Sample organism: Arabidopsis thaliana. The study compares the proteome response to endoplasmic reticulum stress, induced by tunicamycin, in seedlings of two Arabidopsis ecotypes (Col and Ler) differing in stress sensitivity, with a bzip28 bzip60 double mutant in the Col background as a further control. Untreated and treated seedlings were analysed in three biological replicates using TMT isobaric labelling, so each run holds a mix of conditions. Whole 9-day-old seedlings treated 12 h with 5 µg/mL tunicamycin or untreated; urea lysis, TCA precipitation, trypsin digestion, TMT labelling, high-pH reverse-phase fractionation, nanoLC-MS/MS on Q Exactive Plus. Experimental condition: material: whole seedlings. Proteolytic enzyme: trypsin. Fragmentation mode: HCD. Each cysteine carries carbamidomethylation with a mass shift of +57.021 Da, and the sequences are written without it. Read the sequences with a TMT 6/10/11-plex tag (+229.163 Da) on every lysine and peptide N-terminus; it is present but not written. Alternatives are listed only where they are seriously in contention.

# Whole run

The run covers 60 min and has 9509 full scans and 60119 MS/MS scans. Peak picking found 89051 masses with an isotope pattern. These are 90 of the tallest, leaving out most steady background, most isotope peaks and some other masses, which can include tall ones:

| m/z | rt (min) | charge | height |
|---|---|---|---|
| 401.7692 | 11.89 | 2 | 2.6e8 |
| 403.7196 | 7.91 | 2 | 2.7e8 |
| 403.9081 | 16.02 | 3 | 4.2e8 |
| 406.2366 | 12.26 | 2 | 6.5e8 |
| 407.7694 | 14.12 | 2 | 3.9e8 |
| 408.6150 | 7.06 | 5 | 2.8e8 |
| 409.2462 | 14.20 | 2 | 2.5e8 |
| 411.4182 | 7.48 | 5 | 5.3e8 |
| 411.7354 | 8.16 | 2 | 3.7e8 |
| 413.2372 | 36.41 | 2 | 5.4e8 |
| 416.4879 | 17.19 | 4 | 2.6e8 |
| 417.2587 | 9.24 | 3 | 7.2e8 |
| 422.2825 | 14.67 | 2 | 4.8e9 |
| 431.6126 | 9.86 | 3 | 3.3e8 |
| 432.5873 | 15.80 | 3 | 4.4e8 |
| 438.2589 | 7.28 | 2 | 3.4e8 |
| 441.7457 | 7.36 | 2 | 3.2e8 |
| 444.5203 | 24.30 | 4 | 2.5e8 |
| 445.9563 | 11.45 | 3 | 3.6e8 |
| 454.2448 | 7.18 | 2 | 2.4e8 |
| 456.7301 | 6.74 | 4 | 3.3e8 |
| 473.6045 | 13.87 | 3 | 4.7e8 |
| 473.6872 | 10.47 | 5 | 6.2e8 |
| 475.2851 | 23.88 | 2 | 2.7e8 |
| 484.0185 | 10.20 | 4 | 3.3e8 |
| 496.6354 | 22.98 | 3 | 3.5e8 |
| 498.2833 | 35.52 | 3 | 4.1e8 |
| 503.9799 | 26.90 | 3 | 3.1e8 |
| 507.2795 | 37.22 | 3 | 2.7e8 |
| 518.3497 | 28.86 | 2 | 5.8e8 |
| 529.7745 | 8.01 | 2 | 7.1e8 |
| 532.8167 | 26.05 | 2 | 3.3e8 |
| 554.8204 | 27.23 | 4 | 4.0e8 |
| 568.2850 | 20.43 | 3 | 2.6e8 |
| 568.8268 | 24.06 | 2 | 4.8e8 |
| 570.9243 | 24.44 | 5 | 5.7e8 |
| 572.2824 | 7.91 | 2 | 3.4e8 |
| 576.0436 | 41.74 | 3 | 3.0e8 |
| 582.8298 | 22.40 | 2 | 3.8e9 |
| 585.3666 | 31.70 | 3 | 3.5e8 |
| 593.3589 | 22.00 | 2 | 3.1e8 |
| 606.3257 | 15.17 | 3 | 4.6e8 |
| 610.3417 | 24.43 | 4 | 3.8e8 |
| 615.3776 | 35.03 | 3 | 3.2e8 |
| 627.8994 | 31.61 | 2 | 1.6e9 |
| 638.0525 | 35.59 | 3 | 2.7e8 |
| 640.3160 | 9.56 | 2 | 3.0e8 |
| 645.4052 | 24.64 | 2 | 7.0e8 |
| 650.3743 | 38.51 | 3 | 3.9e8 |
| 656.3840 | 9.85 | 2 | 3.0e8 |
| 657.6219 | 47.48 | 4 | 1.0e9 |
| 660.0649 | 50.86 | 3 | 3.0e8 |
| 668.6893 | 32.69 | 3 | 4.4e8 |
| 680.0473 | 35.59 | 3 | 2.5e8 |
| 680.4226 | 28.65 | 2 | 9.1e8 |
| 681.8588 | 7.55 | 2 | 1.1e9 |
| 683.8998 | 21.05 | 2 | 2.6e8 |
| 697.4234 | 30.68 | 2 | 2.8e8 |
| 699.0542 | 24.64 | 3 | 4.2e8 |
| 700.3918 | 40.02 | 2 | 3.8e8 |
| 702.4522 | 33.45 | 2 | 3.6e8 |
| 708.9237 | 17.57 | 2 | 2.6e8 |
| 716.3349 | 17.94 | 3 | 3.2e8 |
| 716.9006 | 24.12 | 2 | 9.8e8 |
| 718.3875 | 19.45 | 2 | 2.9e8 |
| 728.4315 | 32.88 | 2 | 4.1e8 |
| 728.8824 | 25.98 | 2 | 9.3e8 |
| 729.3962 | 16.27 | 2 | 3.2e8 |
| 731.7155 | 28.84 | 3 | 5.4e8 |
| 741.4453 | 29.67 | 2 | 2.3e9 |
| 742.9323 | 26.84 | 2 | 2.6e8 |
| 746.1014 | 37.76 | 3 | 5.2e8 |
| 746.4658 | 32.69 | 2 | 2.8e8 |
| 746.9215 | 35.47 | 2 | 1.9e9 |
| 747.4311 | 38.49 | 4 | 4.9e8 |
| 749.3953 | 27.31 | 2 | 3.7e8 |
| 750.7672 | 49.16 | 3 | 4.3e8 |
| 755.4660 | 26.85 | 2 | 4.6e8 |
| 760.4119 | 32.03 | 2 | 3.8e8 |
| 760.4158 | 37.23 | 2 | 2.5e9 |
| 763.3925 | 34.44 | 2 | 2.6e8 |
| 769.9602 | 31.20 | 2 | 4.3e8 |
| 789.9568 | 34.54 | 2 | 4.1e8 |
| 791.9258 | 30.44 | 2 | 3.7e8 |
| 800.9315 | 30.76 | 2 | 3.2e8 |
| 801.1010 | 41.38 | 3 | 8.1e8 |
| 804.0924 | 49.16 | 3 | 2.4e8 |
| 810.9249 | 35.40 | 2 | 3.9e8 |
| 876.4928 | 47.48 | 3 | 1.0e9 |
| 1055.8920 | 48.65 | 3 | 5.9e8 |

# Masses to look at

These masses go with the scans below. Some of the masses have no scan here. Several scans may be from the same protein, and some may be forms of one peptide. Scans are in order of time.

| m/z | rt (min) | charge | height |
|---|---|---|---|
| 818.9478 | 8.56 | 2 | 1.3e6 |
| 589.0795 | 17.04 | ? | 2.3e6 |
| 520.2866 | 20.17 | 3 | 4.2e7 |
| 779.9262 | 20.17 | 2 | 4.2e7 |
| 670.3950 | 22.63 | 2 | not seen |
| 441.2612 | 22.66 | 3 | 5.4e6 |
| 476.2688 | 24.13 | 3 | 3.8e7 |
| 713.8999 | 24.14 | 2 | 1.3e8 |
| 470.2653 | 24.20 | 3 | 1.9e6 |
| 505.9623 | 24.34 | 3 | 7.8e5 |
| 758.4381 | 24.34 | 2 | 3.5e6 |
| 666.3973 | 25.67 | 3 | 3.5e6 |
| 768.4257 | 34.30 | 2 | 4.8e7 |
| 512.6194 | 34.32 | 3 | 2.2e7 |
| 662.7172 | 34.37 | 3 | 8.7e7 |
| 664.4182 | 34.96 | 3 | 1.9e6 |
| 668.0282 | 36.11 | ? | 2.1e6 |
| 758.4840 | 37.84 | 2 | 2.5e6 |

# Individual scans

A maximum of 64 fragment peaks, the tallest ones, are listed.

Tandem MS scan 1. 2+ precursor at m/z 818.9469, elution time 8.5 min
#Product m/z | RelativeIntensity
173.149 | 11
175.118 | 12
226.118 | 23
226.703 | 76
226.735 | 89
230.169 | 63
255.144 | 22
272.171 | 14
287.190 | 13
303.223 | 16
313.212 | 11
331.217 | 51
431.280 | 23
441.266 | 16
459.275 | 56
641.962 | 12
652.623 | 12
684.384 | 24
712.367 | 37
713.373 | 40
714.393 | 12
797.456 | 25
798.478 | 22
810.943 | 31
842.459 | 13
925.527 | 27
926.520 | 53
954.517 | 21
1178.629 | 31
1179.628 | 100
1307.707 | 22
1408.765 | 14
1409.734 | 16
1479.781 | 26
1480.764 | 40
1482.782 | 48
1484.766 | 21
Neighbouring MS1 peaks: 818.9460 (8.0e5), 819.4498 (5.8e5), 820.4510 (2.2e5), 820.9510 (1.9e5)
Sequence: TQPQLQPQSQPR
Conf.: 0.99
Not ruled out: none
Source protein: Uncharacterized protein At1g08160 (At1g08160, Q8VZ13)
Explained peaks: 230.169 intact tag, 459.275 b2, 331.217 b1, 712.367 y6, 1178.629 y10, 925.527 b6, 684.384 b4, 431.280 a2, 255.144 y2-NH3, 303.223 a1, 441.266 b2-H2O, 272.171 y2, 175.118 y1

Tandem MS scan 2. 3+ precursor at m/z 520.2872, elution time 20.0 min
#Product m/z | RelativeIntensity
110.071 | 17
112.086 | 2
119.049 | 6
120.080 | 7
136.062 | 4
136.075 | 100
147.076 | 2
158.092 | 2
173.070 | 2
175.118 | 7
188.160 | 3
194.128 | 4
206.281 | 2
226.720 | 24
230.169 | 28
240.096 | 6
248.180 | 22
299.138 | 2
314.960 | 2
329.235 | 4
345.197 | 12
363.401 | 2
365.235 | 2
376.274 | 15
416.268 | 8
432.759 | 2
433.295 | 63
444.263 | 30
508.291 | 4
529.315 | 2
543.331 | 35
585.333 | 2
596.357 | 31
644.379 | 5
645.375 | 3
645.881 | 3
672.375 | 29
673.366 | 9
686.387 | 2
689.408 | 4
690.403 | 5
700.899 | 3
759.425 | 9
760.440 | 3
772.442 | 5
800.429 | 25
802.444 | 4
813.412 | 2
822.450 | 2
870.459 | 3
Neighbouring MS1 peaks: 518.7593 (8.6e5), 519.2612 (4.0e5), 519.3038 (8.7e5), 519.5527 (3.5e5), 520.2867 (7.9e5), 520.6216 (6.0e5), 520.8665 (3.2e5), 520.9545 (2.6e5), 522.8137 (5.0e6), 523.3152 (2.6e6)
Sequence: DVVEQYYGK
Conf.: 0.99
Not ruled out: none
Source protein: Assimilatory sulfite reductase (ferredoxin), chloroplastic (SIR, Q9LZ66)
Explained peaks: 136.075 Y immonium, 433.295 y2, 543.331 b3, 596.357 y3, 444.263 b2, 672.375 b4, 230.169 intact tag, 800.429 b5, 376.274 y1, 345.197 b1, 759.425 y4, 416.268 a2, 644.379 a4, 772.442 a5, 760.440 y4 iso1, 870.459 y5-NH3, 645.375 a4 iso1

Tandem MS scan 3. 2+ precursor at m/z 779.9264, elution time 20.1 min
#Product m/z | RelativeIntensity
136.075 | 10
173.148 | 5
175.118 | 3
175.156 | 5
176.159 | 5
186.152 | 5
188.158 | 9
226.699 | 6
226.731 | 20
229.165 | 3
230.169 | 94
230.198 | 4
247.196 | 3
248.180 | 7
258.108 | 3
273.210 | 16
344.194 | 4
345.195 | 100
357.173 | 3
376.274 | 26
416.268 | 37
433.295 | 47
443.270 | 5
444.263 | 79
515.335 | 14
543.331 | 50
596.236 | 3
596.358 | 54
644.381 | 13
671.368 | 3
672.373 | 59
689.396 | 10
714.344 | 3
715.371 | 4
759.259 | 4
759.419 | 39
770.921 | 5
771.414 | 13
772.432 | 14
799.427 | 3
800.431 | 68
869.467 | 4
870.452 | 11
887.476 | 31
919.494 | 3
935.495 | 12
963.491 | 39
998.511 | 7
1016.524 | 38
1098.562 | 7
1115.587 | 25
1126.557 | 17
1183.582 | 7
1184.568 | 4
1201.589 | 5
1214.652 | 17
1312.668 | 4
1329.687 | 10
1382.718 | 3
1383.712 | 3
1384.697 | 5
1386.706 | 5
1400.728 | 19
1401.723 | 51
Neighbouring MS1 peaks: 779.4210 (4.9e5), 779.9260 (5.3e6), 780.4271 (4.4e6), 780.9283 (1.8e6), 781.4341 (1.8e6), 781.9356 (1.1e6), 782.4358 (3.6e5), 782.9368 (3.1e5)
Same neutral mass as scan 2, in a different charge state and at about the same time. The peaks in common include scan 2's b2, b3, b4, b5, y1, y2, y3 and y4.
Sequence: DVVEQYYGK
Conf.: 0.99
Not ruled out: none
Source protein: Assimilatory sulfite reductase (ferredoxin), chloroplastic (SIR, Q9LZ66)
Explained peaks: 345.195 b1, 230.169 intact tag, 444.263 b2, 800.431 b5, 672.373 b4, 596.358 y3, 543.331 b3, 433.295 y2, 963.491 b6, 759.419 y4, 1016.524 y6, 416.268 a2, 887.476 y5, 376.274 y1, 1115.587 y7, 1126.557 b7, 1214.652 y8, 515.335 a3, 772.432 a5, 771.414 p-NH3 2+, 644.381 a4, 935.495 a6, 870.452 y5-NH3, 136.075 Y immonium, 1183.582 b8, 998.511 y6-H2O, 1098.562 y7-NH3, 770.921 p-H2O 2+, 1184.568 b8 iso1, 357.173 internal-VEQ, 258.108 internal-EQ

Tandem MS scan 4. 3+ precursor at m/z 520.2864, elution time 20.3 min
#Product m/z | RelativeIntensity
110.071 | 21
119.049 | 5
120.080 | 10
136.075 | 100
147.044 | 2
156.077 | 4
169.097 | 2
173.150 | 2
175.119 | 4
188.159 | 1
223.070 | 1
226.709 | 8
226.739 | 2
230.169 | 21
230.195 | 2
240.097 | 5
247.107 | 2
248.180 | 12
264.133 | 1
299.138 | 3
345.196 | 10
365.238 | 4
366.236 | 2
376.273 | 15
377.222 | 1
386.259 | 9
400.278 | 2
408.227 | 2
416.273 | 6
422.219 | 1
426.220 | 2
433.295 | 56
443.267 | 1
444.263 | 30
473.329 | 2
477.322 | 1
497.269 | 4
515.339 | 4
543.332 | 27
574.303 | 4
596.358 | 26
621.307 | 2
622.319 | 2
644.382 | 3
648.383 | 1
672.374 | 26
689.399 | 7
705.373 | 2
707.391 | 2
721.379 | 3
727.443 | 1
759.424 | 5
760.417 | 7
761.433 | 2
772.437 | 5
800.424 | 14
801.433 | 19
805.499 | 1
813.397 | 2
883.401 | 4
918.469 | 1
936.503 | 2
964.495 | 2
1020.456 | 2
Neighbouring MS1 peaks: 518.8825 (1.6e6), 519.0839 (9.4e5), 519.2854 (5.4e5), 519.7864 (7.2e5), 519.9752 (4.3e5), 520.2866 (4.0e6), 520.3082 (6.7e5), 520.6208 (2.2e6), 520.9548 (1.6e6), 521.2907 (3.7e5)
The same neutral mass as scan 3, at another charge and at about the same time. Shared peaks include that scan's b2, b3, b4, b5, y1, y2, y3 and y4.
Sequence: DVVEQYYGK
Conf.: 0.99
Not ruled out: none
Source protein: Assimilatory sulfite reductase (ferredoxin), chloroplastic (SIR, Q9LZ66)
Explained peaks: 136.075 Y immonium, 433.295 y2, 444.263 b2, 543.332 b3, 596.358 y3, 672.374 b4, 230.169 intact tag, 376.273 y1, 800.424 b5, 345.196 b1, 416.273 a2, 772.437 a5, 759.424 y4, 515.339 a3, 644.382 a4

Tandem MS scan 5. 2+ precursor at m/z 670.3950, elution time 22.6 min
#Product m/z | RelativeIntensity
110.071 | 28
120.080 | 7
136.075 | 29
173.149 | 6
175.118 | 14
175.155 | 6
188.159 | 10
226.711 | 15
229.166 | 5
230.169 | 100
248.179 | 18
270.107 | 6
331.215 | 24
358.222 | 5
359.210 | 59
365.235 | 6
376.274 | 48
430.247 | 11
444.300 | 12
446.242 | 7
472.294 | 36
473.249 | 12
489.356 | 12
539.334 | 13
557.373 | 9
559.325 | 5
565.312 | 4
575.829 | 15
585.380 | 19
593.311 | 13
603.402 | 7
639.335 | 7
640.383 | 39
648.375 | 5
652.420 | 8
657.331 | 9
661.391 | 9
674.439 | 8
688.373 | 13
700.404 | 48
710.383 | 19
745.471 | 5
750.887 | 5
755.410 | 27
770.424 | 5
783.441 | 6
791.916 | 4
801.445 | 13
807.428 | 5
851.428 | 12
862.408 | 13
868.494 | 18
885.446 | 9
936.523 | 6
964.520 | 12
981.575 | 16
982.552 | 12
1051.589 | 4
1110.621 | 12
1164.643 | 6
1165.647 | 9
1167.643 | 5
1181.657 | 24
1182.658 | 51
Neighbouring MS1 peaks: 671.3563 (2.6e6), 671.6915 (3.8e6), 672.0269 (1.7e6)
Sequence: ELIDTYK
Conf.: 0.90
Not ruled out: none
Source protein: Assimilatory sulfite reductase (ferredoxin), chloroplastic (SIR, Q9LZ66)
Explained peaks: 230.169 intact tag, 359.210 b1, 376.274 y1, 700.404 b4, 640.383 y3, 472.294 b2, 136.075 Y immonium, 755.410 y4, 331.215 a1, 585.380 b3, 868.494 y5, 981.575 y6, 539.334 y2, 801.445 b5, 444.300 a2, 964.520 b6, 661.391 p-H2O 2+, 783.441 b5-H2O, 936.523 a6

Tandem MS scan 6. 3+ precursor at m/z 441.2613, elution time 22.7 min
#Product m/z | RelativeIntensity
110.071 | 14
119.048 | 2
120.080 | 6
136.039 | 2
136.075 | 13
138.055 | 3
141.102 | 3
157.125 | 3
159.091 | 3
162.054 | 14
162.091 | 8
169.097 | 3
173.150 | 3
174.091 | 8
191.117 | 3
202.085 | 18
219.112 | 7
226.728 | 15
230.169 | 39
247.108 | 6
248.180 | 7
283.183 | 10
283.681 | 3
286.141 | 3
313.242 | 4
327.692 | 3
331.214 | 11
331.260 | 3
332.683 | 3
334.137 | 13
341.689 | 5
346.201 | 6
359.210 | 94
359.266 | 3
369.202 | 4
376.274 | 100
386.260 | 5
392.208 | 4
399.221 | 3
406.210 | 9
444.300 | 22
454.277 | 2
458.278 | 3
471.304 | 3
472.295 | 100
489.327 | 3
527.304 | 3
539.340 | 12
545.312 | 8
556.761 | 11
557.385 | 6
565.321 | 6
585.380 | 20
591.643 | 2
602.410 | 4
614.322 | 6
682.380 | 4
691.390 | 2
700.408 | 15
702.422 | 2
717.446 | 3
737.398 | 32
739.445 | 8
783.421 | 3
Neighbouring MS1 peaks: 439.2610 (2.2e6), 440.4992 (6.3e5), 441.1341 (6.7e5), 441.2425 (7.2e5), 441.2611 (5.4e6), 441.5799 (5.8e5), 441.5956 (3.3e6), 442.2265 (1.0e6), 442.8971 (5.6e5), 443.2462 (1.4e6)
Compared with scan 5, the neutral mass is about 18.01 Da lighter. Shared peaks include that scan's b1, b2, b3, b4, y1 and y2. Moved by the same mass: scan 5's y4 to 737.398.
Sequence: ELIDT(-h2o)YK
Conf.: 0.85
Not ruled out: none
Source protein: Assimilatory sulfite reductase (ferredoxin), chloroplastic (SIR, Q9LZ66)
Explained peaks: 472.295 b2, 376.274 y1, 359.210 b1, 230.169 intact tag, 737.398 y4, 444.300 a2, 585.380 b3, 700.408 b4, 136.075 Y immonium, 539.340 y2, 331.214 a1, 219.112 internal-T(-h2o)Y-CO, 247.108 internal-T(-h2o)Y, 557.385 a3, 369.202 y4 2+, 682.380 b4-H2O, 454.277 b2-H2O

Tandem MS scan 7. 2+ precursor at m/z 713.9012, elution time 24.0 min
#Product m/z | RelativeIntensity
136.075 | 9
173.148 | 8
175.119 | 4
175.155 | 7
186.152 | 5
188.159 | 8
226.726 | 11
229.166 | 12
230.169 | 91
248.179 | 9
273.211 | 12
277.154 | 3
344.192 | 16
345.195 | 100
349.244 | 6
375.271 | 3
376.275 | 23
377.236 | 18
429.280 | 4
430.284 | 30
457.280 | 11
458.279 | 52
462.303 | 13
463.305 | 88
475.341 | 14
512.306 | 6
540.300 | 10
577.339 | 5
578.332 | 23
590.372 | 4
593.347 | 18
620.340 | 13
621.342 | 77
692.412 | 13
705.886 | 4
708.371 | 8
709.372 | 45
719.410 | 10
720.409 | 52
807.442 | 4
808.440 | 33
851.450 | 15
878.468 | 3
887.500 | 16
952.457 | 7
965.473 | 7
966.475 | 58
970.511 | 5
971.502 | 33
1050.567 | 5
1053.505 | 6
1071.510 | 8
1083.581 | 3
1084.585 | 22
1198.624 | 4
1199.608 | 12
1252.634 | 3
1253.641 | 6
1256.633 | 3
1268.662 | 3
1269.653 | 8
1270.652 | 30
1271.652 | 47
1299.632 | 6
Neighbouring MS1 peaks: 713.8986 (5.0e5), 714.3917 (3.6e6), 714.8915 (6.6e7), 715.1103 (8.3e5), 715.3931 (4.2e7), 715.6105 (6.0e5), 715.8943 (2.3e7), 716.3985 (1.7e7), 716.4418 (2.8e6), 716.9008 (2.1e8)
Sequence: FYPAEDVK
Conf.: 0.90
Not ruled out: none
Source protein: Large ribosomal subunit protein eL6y (RPL6B, Q9C9C6) (or a close relative)
Explained peaks: 230.169 intact tag, 376.275 y1, 377.236 b1, 887.500 y6, 475.341 y2, 540.300 b2, 719.410 y4, 136.075 Y immonium, 952.457 b6, 349.244 a1, 512.306 a2, 1050.567 y7, 590.372 y3
Probable co-eluting peptide: DIYVMDSK (2+), giving 458.279 b2, 463.305 y2, 578.332 y3, 621.342 b3, 709.372 y4, 720.409 b4, 808.440 y5, 851.450 b5, 966.475 b6, 971.502 y6, 1053.505 b7, 1084.585 y7

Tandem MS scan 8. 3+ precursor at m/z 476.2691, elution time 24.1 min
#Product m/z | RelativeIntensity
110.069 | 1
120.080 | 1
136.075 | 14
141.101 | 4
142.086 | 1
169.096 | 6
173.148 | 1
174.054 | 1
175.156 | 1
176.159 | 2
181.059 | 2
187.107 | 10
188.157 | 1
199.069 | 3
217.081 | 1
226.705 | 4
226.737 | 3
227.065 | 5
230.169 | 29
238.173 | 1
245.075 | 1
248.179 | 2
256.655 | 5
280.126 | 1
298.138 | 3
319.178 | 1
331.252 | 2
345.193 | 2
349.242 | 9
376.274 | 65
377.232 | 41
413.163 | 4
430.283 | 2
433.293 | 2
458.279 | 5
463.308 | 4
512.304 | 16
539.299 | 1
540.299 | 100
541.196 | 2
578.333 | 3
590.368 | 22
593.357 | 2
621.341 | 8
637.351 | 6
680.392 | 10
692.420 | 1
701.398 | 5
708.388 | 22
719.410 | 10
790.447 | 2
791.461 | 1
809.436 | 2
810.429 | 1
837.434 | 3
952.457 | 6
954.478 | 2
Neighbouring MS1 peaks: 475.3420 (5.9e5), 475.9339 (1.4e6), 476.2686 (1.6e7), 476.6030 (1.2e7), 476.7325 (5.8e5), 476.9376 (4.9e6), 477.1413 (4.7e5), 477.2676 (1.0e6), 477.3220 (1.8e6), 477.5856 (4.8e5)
The same neutral mass as scan 7, at another charge and at about the same time. Shared peaks include scan 7's b2, b6, y1, y3 and y4.
Sequence: FYPAEDVK
Conf.: 0.99
Not ruled out: none
Source protein: Large ribosomal subunit protein eL6y (RPL6B, Q9C9C6) (or a close relative)
Explained peaks: 540.299 b2, 376.274 y1, 230.169 intact tag, 708.388 b4, 590.368 y3, 512.304 a2, 136.075 Y immonium, 680.392 a4, 719.410 y4, 349.242 a1, 952.457 b6, 637.351 b3, 169.096 internal-PA, 701.398 y4-H2O, 227.065 internal-ED-H2O, 413.163 internal-PAED, 141.101 internal-PA-CO, 298.138 internal-PAE, 837.434 b5, 790.447 y5, 809.436 a5, 791.461 y5 iso1, 217.081 internal-ED-CO, 245.075 internal-ED, 810.429 a5 iso1, 120.080 F immonium, 238.173 y2 2+, 280.126 internal-PAE-H2O

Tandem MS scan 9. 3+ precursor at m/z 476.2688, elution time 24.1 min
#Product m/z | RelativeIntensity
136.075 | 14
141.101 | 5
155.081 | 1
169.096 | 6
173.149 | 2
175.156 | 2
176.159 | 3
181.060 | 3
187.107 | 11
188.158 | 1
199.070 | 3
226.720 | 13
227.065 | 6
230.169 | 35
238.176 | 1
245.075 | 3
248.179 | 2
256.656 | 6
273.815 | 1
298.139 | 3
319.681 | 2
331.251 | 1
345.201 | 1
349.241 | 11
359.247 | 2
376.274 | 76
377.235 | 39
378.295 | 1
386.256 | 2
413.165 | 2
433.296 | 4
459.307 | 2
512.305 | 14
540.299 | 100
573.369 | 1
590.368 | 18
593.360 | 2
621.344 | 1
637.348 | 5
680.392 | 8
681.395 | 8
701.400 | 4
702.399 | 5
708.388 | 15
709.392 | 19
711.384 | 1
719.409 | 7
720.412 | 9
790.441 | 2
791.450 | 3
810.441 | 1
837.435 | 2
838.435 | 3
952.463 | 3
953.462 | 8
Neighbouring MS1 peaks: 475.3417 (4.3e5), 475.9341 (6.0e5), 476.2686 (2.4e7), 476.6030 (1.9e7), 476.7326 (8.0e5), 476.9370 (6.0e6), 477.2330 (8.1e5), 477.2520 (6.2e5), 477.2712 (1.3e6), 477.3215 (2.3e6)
Same precursor as scan 8 and at about the same time. Recurring here: that scan's b4, b5, b6, y1, y2 2+, y3, y4 and y5.
Sequence: FYPAEDVK
Conf.: 0.99
Not ruled out: none
Source protein: Large ribosomal subunit protein eL6y (RPL6B, Q9C9C6) (or a close relative)
Explained peaks: 540.299 b2, 376.274 y1, 377.235 b1, 230.169 intact tag, 590.368 y3, 708.388 b4, 136.075 Y immonium, 512.305 a2, 349.241 a1, 680.392 a4, 719.409 y4, 169.096 internal-PA, 227.065 internal-ED-H2O, 637.348 b3, 141.101 internal-PA-CO, 702.399 y4-NH3, 701.400 y4-H2O, 952.463 b6, 245.075 internal-ED, 298.139 internal-PAE, 790.441 y5, 837.435 b5, 413.165 internal-PAED, 359.247 y1-NH3, 238.176 y2 2+

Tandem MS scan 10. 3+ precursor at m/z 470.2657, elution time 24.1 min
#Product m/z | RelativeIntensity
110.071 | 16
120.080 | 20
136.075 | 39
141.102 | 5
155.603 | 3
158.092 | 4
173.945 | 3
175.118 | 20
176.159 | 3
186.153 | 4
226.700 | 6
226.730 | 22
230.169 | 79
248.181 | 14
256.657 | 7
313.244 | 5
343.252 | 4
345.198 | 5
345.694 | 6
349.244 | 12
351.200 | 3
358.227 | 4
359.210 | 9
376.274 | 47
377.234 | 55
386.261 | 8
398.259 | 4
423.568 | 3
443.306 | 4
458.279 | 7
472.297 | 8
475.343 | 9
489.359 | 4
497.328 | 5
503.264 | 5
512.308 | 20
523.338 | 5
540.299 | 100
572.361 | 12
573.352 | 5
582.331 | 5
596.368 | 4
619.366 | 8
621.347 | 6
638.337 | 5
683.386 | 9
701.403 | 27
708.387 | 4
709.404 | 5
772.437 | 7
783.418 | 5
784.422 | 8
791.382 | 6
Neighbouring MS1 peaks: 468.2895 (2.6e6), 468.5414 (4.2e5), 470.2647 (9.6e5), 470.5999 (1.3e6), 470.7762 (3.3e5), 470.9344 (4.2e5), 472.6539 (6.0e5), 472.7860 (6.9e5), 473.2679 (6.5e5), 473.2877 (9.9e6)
Relative to scan 9, the neutral mass is about 18.01 Da lighter. The peaks in common include that scan's b1, b2, b4 and y1. Moved by the same mass: scan 9's y3 to 572.361, y4 to 701.403, y5 to 772.437.
Sequence: FYPAED(-h2o)VK
Conf.: 0.70
Not ruled out: FYPAE(-h2o)DVK [0.20]
The site of the modification is ambiguous.
Source protein: Large ribosomal subunit protein eL6y (RPL6B, Q9C9C6) (or a close relative)
Explained peaks (best match): 540.299 b2, 230.169 intact tag, 377.234 b1, 376.274 y1, 136.075 Y immonium, 701.403 y4, 512.308 a2, 120.080 F immonium, 349.244 a1, 572.361 y3, 475.343 y2, 683.386 y4-H2O, 772.437 y5, 708.387 b4, 351.200 y4 2+

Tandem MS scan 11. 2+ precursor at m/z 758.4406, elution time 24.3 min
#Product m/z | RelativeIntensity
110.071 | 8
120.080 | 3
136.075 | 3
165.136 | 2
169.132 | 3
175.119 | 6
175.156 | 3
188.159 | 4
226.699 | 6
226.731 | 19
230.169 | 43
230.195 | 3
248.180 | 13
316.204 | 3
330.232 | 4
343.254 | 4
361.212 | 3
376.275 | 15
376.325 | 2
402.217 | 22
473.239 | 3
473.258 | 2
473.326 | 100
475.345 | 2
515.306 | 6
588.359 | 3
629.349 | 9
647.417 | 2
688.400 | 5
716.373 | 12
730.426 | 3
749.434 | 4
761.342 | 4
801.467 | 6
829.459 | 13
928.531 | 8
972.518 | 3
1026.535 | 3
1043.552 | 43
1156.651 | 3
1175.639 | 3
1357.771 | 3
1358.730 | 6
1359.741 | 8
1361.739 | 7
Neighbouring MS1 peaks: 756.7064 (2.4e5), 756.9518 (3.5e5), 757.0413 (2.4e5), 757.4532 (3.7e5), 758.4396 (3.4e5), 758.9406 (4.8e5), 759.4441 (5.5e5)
Sequence: GDINSIVDPK
Conf.: 0.99
Not ruled out: none
Source protein: LRR receptor-like serine/threonine-protein kinase IOS1 (IOS1, Q9C8I6)
Explained peaks: 473.326 y2, 230.169 intact tag, 1043.552 b8, 402.217 b2, 376.275 y1, 829.459 b6, 716.373 b5, 629.349 b4, 928.531 b7, 515.306 b3, 801.467 a6, 749.434 p-H2O 2+, 1026.535 b8-NH3, 588.359 y3

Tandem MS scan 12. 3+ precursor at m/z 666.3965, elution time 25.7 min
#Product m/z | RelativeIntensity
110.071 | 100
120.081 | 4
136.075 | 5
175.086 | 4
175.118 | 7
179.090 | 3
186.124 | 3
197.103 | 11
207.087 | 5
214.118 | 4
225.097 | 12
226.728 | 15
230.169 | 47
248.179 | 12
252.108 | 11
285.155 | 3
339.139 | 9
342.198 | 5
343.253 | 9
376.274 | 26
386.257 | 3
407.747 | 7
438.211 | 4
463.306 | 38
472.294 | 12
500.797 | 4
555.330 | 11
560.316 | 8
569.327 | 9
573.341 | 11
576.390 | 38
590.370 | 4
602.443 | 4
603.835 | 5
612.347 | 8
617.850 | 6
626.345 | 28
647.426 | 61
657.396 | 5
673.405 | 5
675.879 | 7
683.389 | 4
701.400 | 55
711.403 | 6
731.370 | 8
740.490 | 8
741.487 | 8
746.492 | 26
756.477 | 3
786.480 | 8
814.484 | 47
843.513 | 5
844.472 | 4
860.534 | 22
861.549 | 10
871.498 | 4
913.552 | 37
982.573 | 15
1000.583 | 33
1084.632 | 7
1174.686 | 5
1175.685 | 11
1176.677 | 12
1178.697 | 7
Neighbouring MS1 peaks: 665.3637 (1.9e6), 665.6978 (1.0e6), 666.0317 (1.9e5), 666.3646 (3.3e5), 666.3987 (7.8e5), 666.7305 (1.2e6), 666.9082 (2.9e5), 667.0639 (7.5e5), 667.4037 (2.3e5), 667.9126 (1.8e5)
Sequence: IETQLVSHNVALSK
Conf.: 0.99
Not ruled out: none
Source protein: Uncharacterized protein At1g08160 (At1g08160, Q8VZ13)
Explained peaks: 110.071 H immonium, 647.426 y4, 701.400 b4, 230.169 intact tag, 814.484 b5, 463.306 y2, 576.390 y3, 913.552 b6, 1000.583 b7, 626.345 b9 2+, 376.274 y1, 746.492 y5, 860.534 y6, 982.573 b7-H2O, 472.294 b2, 225.097 internal-SH, 573.341 b3, 197.103 internal-SH-CO, 555.330 b3-H2O, 252.108 internal-HN, 861.549 y6 iso1, 339.139 internal-SHN, 343.253 b1, 569.327 b8 2+, 560.316 b8-H2O 2+, 786.480 a5, 675.879 b10 2+, 1084.632 y8, 711.403 b11 2+, 207.087 internal-SH-H2O, 673.405 a4, 843.513 y6-NH3, 214.118 internal-NV, 438.211 internal-VSHN, 683.389 b4-H2O, 285.155 internal-NVA, 186.124 internal-NV-CO

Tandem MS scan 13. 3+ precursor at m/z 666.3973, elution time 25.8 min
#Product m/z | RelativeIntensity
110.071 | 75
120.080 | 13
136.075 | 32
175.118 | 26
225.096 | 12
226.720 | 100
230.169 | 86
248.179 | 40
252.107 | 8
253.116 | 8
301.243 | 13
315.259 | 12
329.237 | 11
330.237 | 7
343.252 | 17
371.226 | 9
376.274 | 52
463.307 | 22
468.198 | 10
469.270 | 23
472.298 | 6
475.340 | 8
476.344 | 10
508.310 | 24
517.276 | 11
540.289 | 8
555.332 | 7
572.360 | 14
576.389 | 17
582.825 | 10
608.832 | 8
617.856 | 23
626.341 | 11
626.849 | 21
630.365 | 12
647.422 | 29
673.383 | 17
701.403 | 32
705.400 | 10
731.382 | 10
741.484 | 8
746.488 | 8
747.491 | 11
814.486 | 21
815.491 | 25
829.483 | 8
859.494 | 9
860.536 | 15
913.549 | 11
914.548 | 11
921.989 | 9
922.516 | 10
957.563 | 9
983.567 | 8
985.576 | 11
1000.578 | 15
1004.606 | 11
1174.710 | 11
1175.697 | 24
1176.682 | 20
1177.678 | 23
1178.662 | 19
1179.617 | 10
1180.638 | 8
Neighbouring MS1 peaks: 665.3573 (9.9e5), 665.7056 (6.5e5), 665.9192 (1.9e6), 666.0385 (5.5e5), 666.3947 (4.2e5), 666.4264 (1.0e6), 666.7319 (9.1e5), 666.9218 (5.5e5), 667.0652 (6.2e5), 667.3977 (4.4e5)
The same precursor as scan 12 and at about the same time. The peaks in common include that scan's b7, b9 2+, y1, y2, y3, y4, y5 and y6.
Sequence: IETQLVSHNVALSK
Conf.: 0.99
Not ruled out: none
Source protein: Uncharacterized protein At1g08160 (At1g08160, Q8VZ13)
Explained peaks: 230.169 intact tag, 110.071 H immonium, 376.274 y1, 701.403 b4, 647.422 y4, 463.307 y2, 814.486 b5, 343.252 b1, 576.389 y3, 860.536 y6, 1000.578 b7, 315.259 a1, 914.548 b6 iso1, 626.341 b9 2+, 913.549 b6, 371.226 internal-VALS, 746.488 y5, 983.567 b7-NH3, 555.332 b3-H2O, 472.298 b2

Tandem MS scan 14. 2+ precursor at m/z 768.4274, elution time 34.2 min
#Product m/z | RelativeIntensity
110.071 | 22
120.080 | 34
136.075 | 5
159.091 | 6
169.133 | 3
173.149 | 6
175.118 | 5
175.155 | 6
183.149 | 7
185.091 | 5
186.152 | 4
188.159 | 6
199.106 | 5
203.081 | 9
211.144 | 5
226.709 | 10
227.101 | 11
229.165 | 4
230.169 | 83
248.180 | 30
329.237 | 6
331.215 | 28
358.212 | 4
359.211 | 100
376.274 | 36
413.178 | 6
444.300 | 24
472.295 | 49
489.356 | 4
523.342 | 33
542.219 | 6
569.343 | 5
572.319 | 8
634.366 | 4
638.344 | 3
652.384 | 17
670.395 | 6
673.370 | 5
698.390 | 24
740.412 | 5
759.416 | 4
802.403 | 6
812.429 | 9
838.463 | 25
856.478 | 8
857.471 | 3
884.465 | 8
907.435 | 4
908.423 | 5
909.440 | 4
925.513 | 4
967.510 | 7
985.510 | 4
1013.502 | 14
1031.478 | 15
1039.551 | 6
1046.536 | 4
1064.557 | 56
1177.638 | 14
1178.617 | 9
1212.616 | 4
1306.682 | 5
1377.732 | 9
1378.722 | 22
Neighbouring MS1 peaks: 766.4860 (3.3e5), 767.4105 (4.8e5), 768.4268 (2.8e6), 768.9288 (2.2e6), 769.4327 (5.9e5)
Sequence: ELPEWEFK
Conf.: 0.99
Not ruled out: none
Source protein: Assimilatory sulfite reductase (ferredoxin), chloroplastic (SIR, Q9LZ66)
Explained peaks: 359.211 b1, 230.169 intact tag, 1064.557 y6, 472.295 b2, 376.274 y1, 120.080 F immonium, 523.342 y2, 331.215 a1, 838.463 y4, 698.390 b4, 444.300 a2, 652.384 y3, 1013.502 b6, 1177.638 y7, 227.101 internal-PE, 884.465 b5, 856.478 a5, 967.510 y5, 183.149 internal-LP-CO, 413.178 internal-PEW, 542.219 internal-PEWE, 670.395 a4, 159.091 W immonium, 211.144 internal-LP, 569.343 b3, 199.106 internal-PE-CO, 985.510 a6, 759.416 p-H2O 2+, 634.366 y3-H2O, 857.471 a5 iso1

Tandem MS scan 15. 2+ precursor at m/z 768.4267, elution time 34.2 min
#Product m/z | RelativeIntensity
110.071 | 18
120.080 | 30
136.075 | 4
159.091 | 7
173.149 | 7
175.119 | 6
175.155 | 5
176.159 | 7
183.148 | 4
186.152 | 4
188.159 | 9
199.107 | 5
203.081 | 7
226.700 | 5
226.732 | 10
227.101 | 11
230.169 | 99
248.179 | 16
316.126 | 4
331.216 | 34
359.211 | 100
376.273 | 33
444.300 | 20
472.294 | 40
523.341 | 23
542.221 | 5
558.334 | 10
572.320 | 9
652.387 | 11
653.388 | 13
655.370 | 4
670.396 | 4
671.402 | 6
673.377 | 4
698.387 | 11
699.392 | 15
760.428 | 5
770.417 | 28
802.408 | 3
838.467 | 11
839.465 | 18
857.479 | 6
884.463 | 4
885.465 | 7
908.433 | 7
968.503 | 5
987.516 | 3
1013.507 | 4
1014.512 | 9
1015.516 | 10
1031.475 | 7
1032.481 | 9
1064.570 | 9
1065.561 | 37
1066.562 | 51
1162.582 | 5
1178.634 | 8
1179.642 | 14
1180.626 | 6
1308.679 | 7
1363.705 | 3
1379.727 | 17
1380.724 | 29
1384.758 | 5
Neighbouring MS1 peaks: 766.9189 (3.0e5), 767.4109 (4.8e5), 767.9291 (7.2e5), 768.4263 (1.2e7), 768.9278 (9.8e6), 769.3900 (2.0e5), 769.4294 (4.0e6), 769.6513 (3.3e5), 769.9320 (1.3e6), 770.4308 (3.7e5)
The same precursor as scan 14 and at about the same time. Shared peaks include scan 14's b2, b4, b5, b6, y1, y2, y3 and y4.
Sequence: ELPEWEFK
Conf.: 0.99
Not ruled out: none
Source protein: Assimilatory sulfite reductase (ferredoxin), chloroplastic (SIR, Q9LZ66)
Explained peaks: 359.211 b1, 230.169 intact tag, 472.294 b2, 331.216 a1, 376.273 y1, 120.080 F immonium, 523.341 y2, 444.300 a2, 698.387 b4, 652.387 y3, 838.467 y4, 159.091 W immonium, 542.221 internal-PEWE, 670.396 a4, 1013.507 b6, 884.463 b5

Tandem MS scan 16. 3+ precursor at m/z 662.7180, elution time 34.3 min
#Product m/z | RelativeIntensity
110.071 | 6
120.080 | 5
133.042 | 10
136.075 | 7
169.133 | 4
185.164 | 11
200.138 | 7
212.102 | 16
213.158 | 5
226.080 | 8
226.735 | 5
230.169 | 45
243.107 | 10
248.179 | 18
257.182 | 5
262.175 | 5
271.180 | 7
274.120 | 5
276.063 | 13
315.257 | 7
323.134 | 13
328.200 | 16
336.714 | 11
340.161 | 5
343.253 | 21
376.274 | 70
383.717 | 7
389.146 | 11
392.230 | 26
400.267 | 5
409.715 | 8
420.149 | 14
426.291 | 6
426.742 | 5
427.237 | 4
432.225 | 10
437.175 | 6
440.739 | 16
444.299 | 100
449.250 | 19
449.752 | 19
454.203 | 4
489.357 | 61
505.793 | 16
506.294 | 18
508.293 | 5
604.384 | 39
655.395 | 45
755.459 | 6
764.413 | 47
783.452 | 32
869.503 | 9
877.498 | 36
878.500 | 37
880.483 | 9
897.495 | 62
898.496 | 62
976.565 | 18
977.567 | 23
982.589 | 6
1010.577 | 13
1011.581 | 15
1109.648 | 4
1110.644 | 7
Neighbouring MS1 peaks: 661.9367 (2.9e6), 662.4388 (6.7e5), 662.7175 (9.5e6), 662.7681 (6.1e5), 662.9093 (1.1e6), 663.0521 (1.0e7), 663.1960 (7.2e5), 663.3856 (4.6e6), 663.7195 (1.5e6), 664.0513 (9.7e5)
Sequence: ITPNQNIVLCDIK
Conf.: 0.99
Not ruled out: none
Source protein: Assimilatory sulfite reductase (ferredoxin), chloroplastic (SIR, Q9LZ66)
Explained peaks: 444.299 b2, 376.274 y1, 898.496 b6 iso1, 897.495 b6, 489.357 y2, 764.413 y4, 230.169 intact tag, 655.395 b4, 604.384 y3, 878.500 y5 iso1, 877.498 y5, 783.452 b5, 343.253 b1, 976.565 y6, 212.102 internal-PN, 1011.581 b7 iso1, 276.063 internal-CD, 1010.577 b7, 389.146 internal-LCD, 185.164 internal-IV-CO, 133.042 C(cam) immonium, 243.107 internal-NQ, 869.503 a6, 315.257 a1, 755.459 a5, 982.589 a7, 426.291 b2-H2O, 213.158 internal-IV, 340.161 internal-PNQ, 274.120 internal-LC, 454.203 internal-PNQN, 1109.648 b8

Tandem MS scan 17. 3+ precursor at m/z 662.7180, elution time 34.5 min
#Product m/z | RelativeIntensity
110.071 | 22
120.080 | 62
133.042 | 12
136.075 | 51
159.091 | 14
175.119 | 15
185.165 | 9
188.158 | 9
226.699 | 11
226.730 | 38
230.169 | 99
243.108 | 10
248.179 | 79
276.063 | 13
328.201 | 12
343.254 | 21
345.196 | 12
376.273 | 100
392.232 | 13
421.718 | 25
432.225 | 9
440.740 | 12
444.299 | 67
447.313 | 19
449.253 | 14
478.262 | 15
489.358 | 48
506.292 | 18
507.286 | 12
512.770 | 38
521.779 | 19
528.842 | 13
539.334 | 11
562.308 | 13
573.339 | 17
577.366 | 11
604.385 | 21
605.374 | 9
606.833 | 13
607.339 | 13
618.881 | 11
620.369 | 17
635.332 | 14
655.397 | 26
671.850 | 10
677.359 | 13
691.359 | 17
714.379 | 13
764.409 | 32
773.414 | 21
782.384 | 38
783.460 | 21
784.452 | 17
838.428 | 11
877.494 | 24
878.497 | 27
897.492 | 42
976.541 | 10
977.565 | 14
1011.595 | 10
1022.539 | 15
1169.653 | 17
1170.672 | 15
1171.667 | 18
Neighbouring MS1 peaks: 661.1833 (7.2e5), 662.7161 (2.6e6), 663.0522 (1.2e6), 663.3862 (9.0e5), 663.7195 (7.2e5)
The same precursor as scan 16 and at about the same time. Shared peaks include scan 16's b4, b5, b6, y1, y2, y3, y4 and y5.
Sequence: ITPNQNIVLCDIK
Conf.: 0.99
Not ruled out: none
Source protein: Assimilatory sulfite reductase (ferredoxin), chloroplastic (SIR, Q9LZ66)
Explained peaks: 376.273 y1, 230.169 intact tag, 444.299 b2, 489.358 y2, 897.492 b6, 764.409 y4, 878.497 y5 iso1, 655.397 b4, 877.494 y5, 783.460 b5, 343.254 b1, 604.385 y3, 784.452 b5 iso1, 714.379 y10-H2O 2+, 133.042 C(cam) immonium

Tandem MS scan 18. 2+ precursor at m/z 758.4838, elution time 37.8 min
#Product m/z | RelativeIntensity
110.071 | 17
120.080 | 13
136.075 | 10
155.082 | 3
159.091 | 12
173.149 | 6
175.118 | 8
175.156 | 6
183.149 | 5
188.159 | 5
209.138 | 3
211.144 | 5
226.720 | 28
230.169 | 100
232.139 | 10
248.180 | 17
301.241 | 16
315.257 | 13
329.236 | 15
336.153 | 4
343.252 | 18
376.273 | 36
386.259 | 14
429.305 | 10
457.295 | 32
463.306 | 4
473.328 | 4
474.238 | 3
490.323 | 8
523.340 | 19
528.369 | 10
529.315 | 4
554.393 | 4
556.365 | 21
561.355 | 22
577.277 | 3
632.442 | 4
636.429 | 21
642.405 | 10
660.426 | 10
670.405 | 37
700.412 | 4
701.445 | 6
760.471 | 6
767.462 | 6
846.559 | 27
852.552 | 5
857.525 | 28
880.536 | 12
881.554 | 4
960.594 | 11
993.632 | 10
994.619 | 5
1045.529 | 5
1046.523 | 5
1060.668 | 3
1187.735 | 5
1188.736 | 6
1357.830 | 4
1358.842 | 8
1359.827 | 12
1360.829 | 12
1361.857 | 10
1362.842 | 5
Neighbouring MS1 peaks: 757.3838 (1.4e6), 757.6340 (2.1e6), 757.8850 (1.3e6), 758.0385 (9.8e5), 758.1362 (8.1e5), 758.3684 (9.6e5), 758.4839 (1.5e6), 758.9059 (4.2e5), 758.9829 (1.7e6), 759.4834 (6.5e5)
Sequence: VGAVNPILFK
Conf.: 0.99
Not ruled out: none
Source protein: Expansin-B3 (EXPB3, Q9M0I2)
Explained peaks: 230.169 intact tag, 670.405 b5, 376.273 y1, 457.295 b3, 846.559 y5, 636.429 y3, 556.365 b4, 523.340 y2, 301.241 a1, 329.236 b1, 386.259 b2, 120.080 F immonium, 880.536 b7, 960.594 y6, 642.405 a5, 993.632 b8, 528.369 a4, 429.305 a3, 767.462 b6, 1188.736 y9 iso1, 1187.735 y9, 852.552 a7, 881.554 b7 iso1

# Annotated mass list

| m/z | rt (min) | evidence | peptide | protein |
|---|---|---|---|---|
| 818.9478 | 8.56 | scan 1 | TQPQLQPQSQPR | At1g08160 |
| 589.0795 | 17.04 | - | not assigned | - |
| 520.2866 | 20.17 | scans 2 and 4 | DVVEQYYGK | SIR |
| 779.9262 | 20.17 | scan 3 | DVVEQYYGK | SIR |
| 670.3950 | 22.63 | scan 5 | ELIDTYK | SIR |
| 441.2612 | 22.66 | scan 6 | ELIDT(-h2o)YK | SIR |
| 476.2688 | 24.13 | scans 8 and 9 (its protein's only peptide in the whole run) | FYPAEDVK | RPL6B (or a close relative) (rests on one peptide) |
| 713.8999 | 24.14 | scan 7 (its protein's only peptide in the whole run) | FYPAEDVK | RPL6B (or a close relative) (rests on one peptide) |
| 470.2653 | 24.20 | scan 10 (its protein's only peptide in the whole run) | FYPAED(-h2o)VK (site uncertain) | RPL6B (or a close relative) (rests on one peptide) |
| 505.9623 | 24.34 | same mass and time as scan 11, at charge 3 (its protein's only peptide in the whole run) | GDINSIVDPK | IOS1 (rests on one peptide) |
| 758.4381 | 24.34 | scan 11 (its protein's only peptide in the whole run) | GDINSIVDPK | IOS1 (rests on one peptide) |
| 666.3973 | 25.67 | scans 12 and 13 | IETQLVSHNVALSK | At1g08160 |
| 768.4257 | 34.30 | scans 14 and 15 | ELPEWEFK | SIR |
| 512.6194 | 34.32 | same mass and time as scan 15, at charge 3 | ELPEWEFK | SIR |
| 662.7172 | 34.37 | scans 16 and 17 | ITPNQNIVLCDIK | SIR |
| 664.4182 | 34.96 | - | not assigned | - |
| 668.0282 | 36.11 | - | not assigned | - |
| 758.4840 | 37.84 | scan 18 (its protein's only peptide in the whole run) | VGAVNPILFK | EXPB3 (rests on one peptide) |

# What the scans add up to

- Scans 1, 12 and 13: 2 peptides of Uncharacterized protein At1g08160 (At1g08160, Q8VZ13). These scans cover residues 14-25 and 141-154 of its 221 residues.
- Scans 2, 3, 4, 5, 6, 14, 15, 16 and 17: 4 peptides of Assimilatory sulfite reductase (ferredoxin), chloroplastic (SIR, Q9LZ66). These scans cover residues 392-400, 407-414, 459-471 and 632-638 of its 642 residues.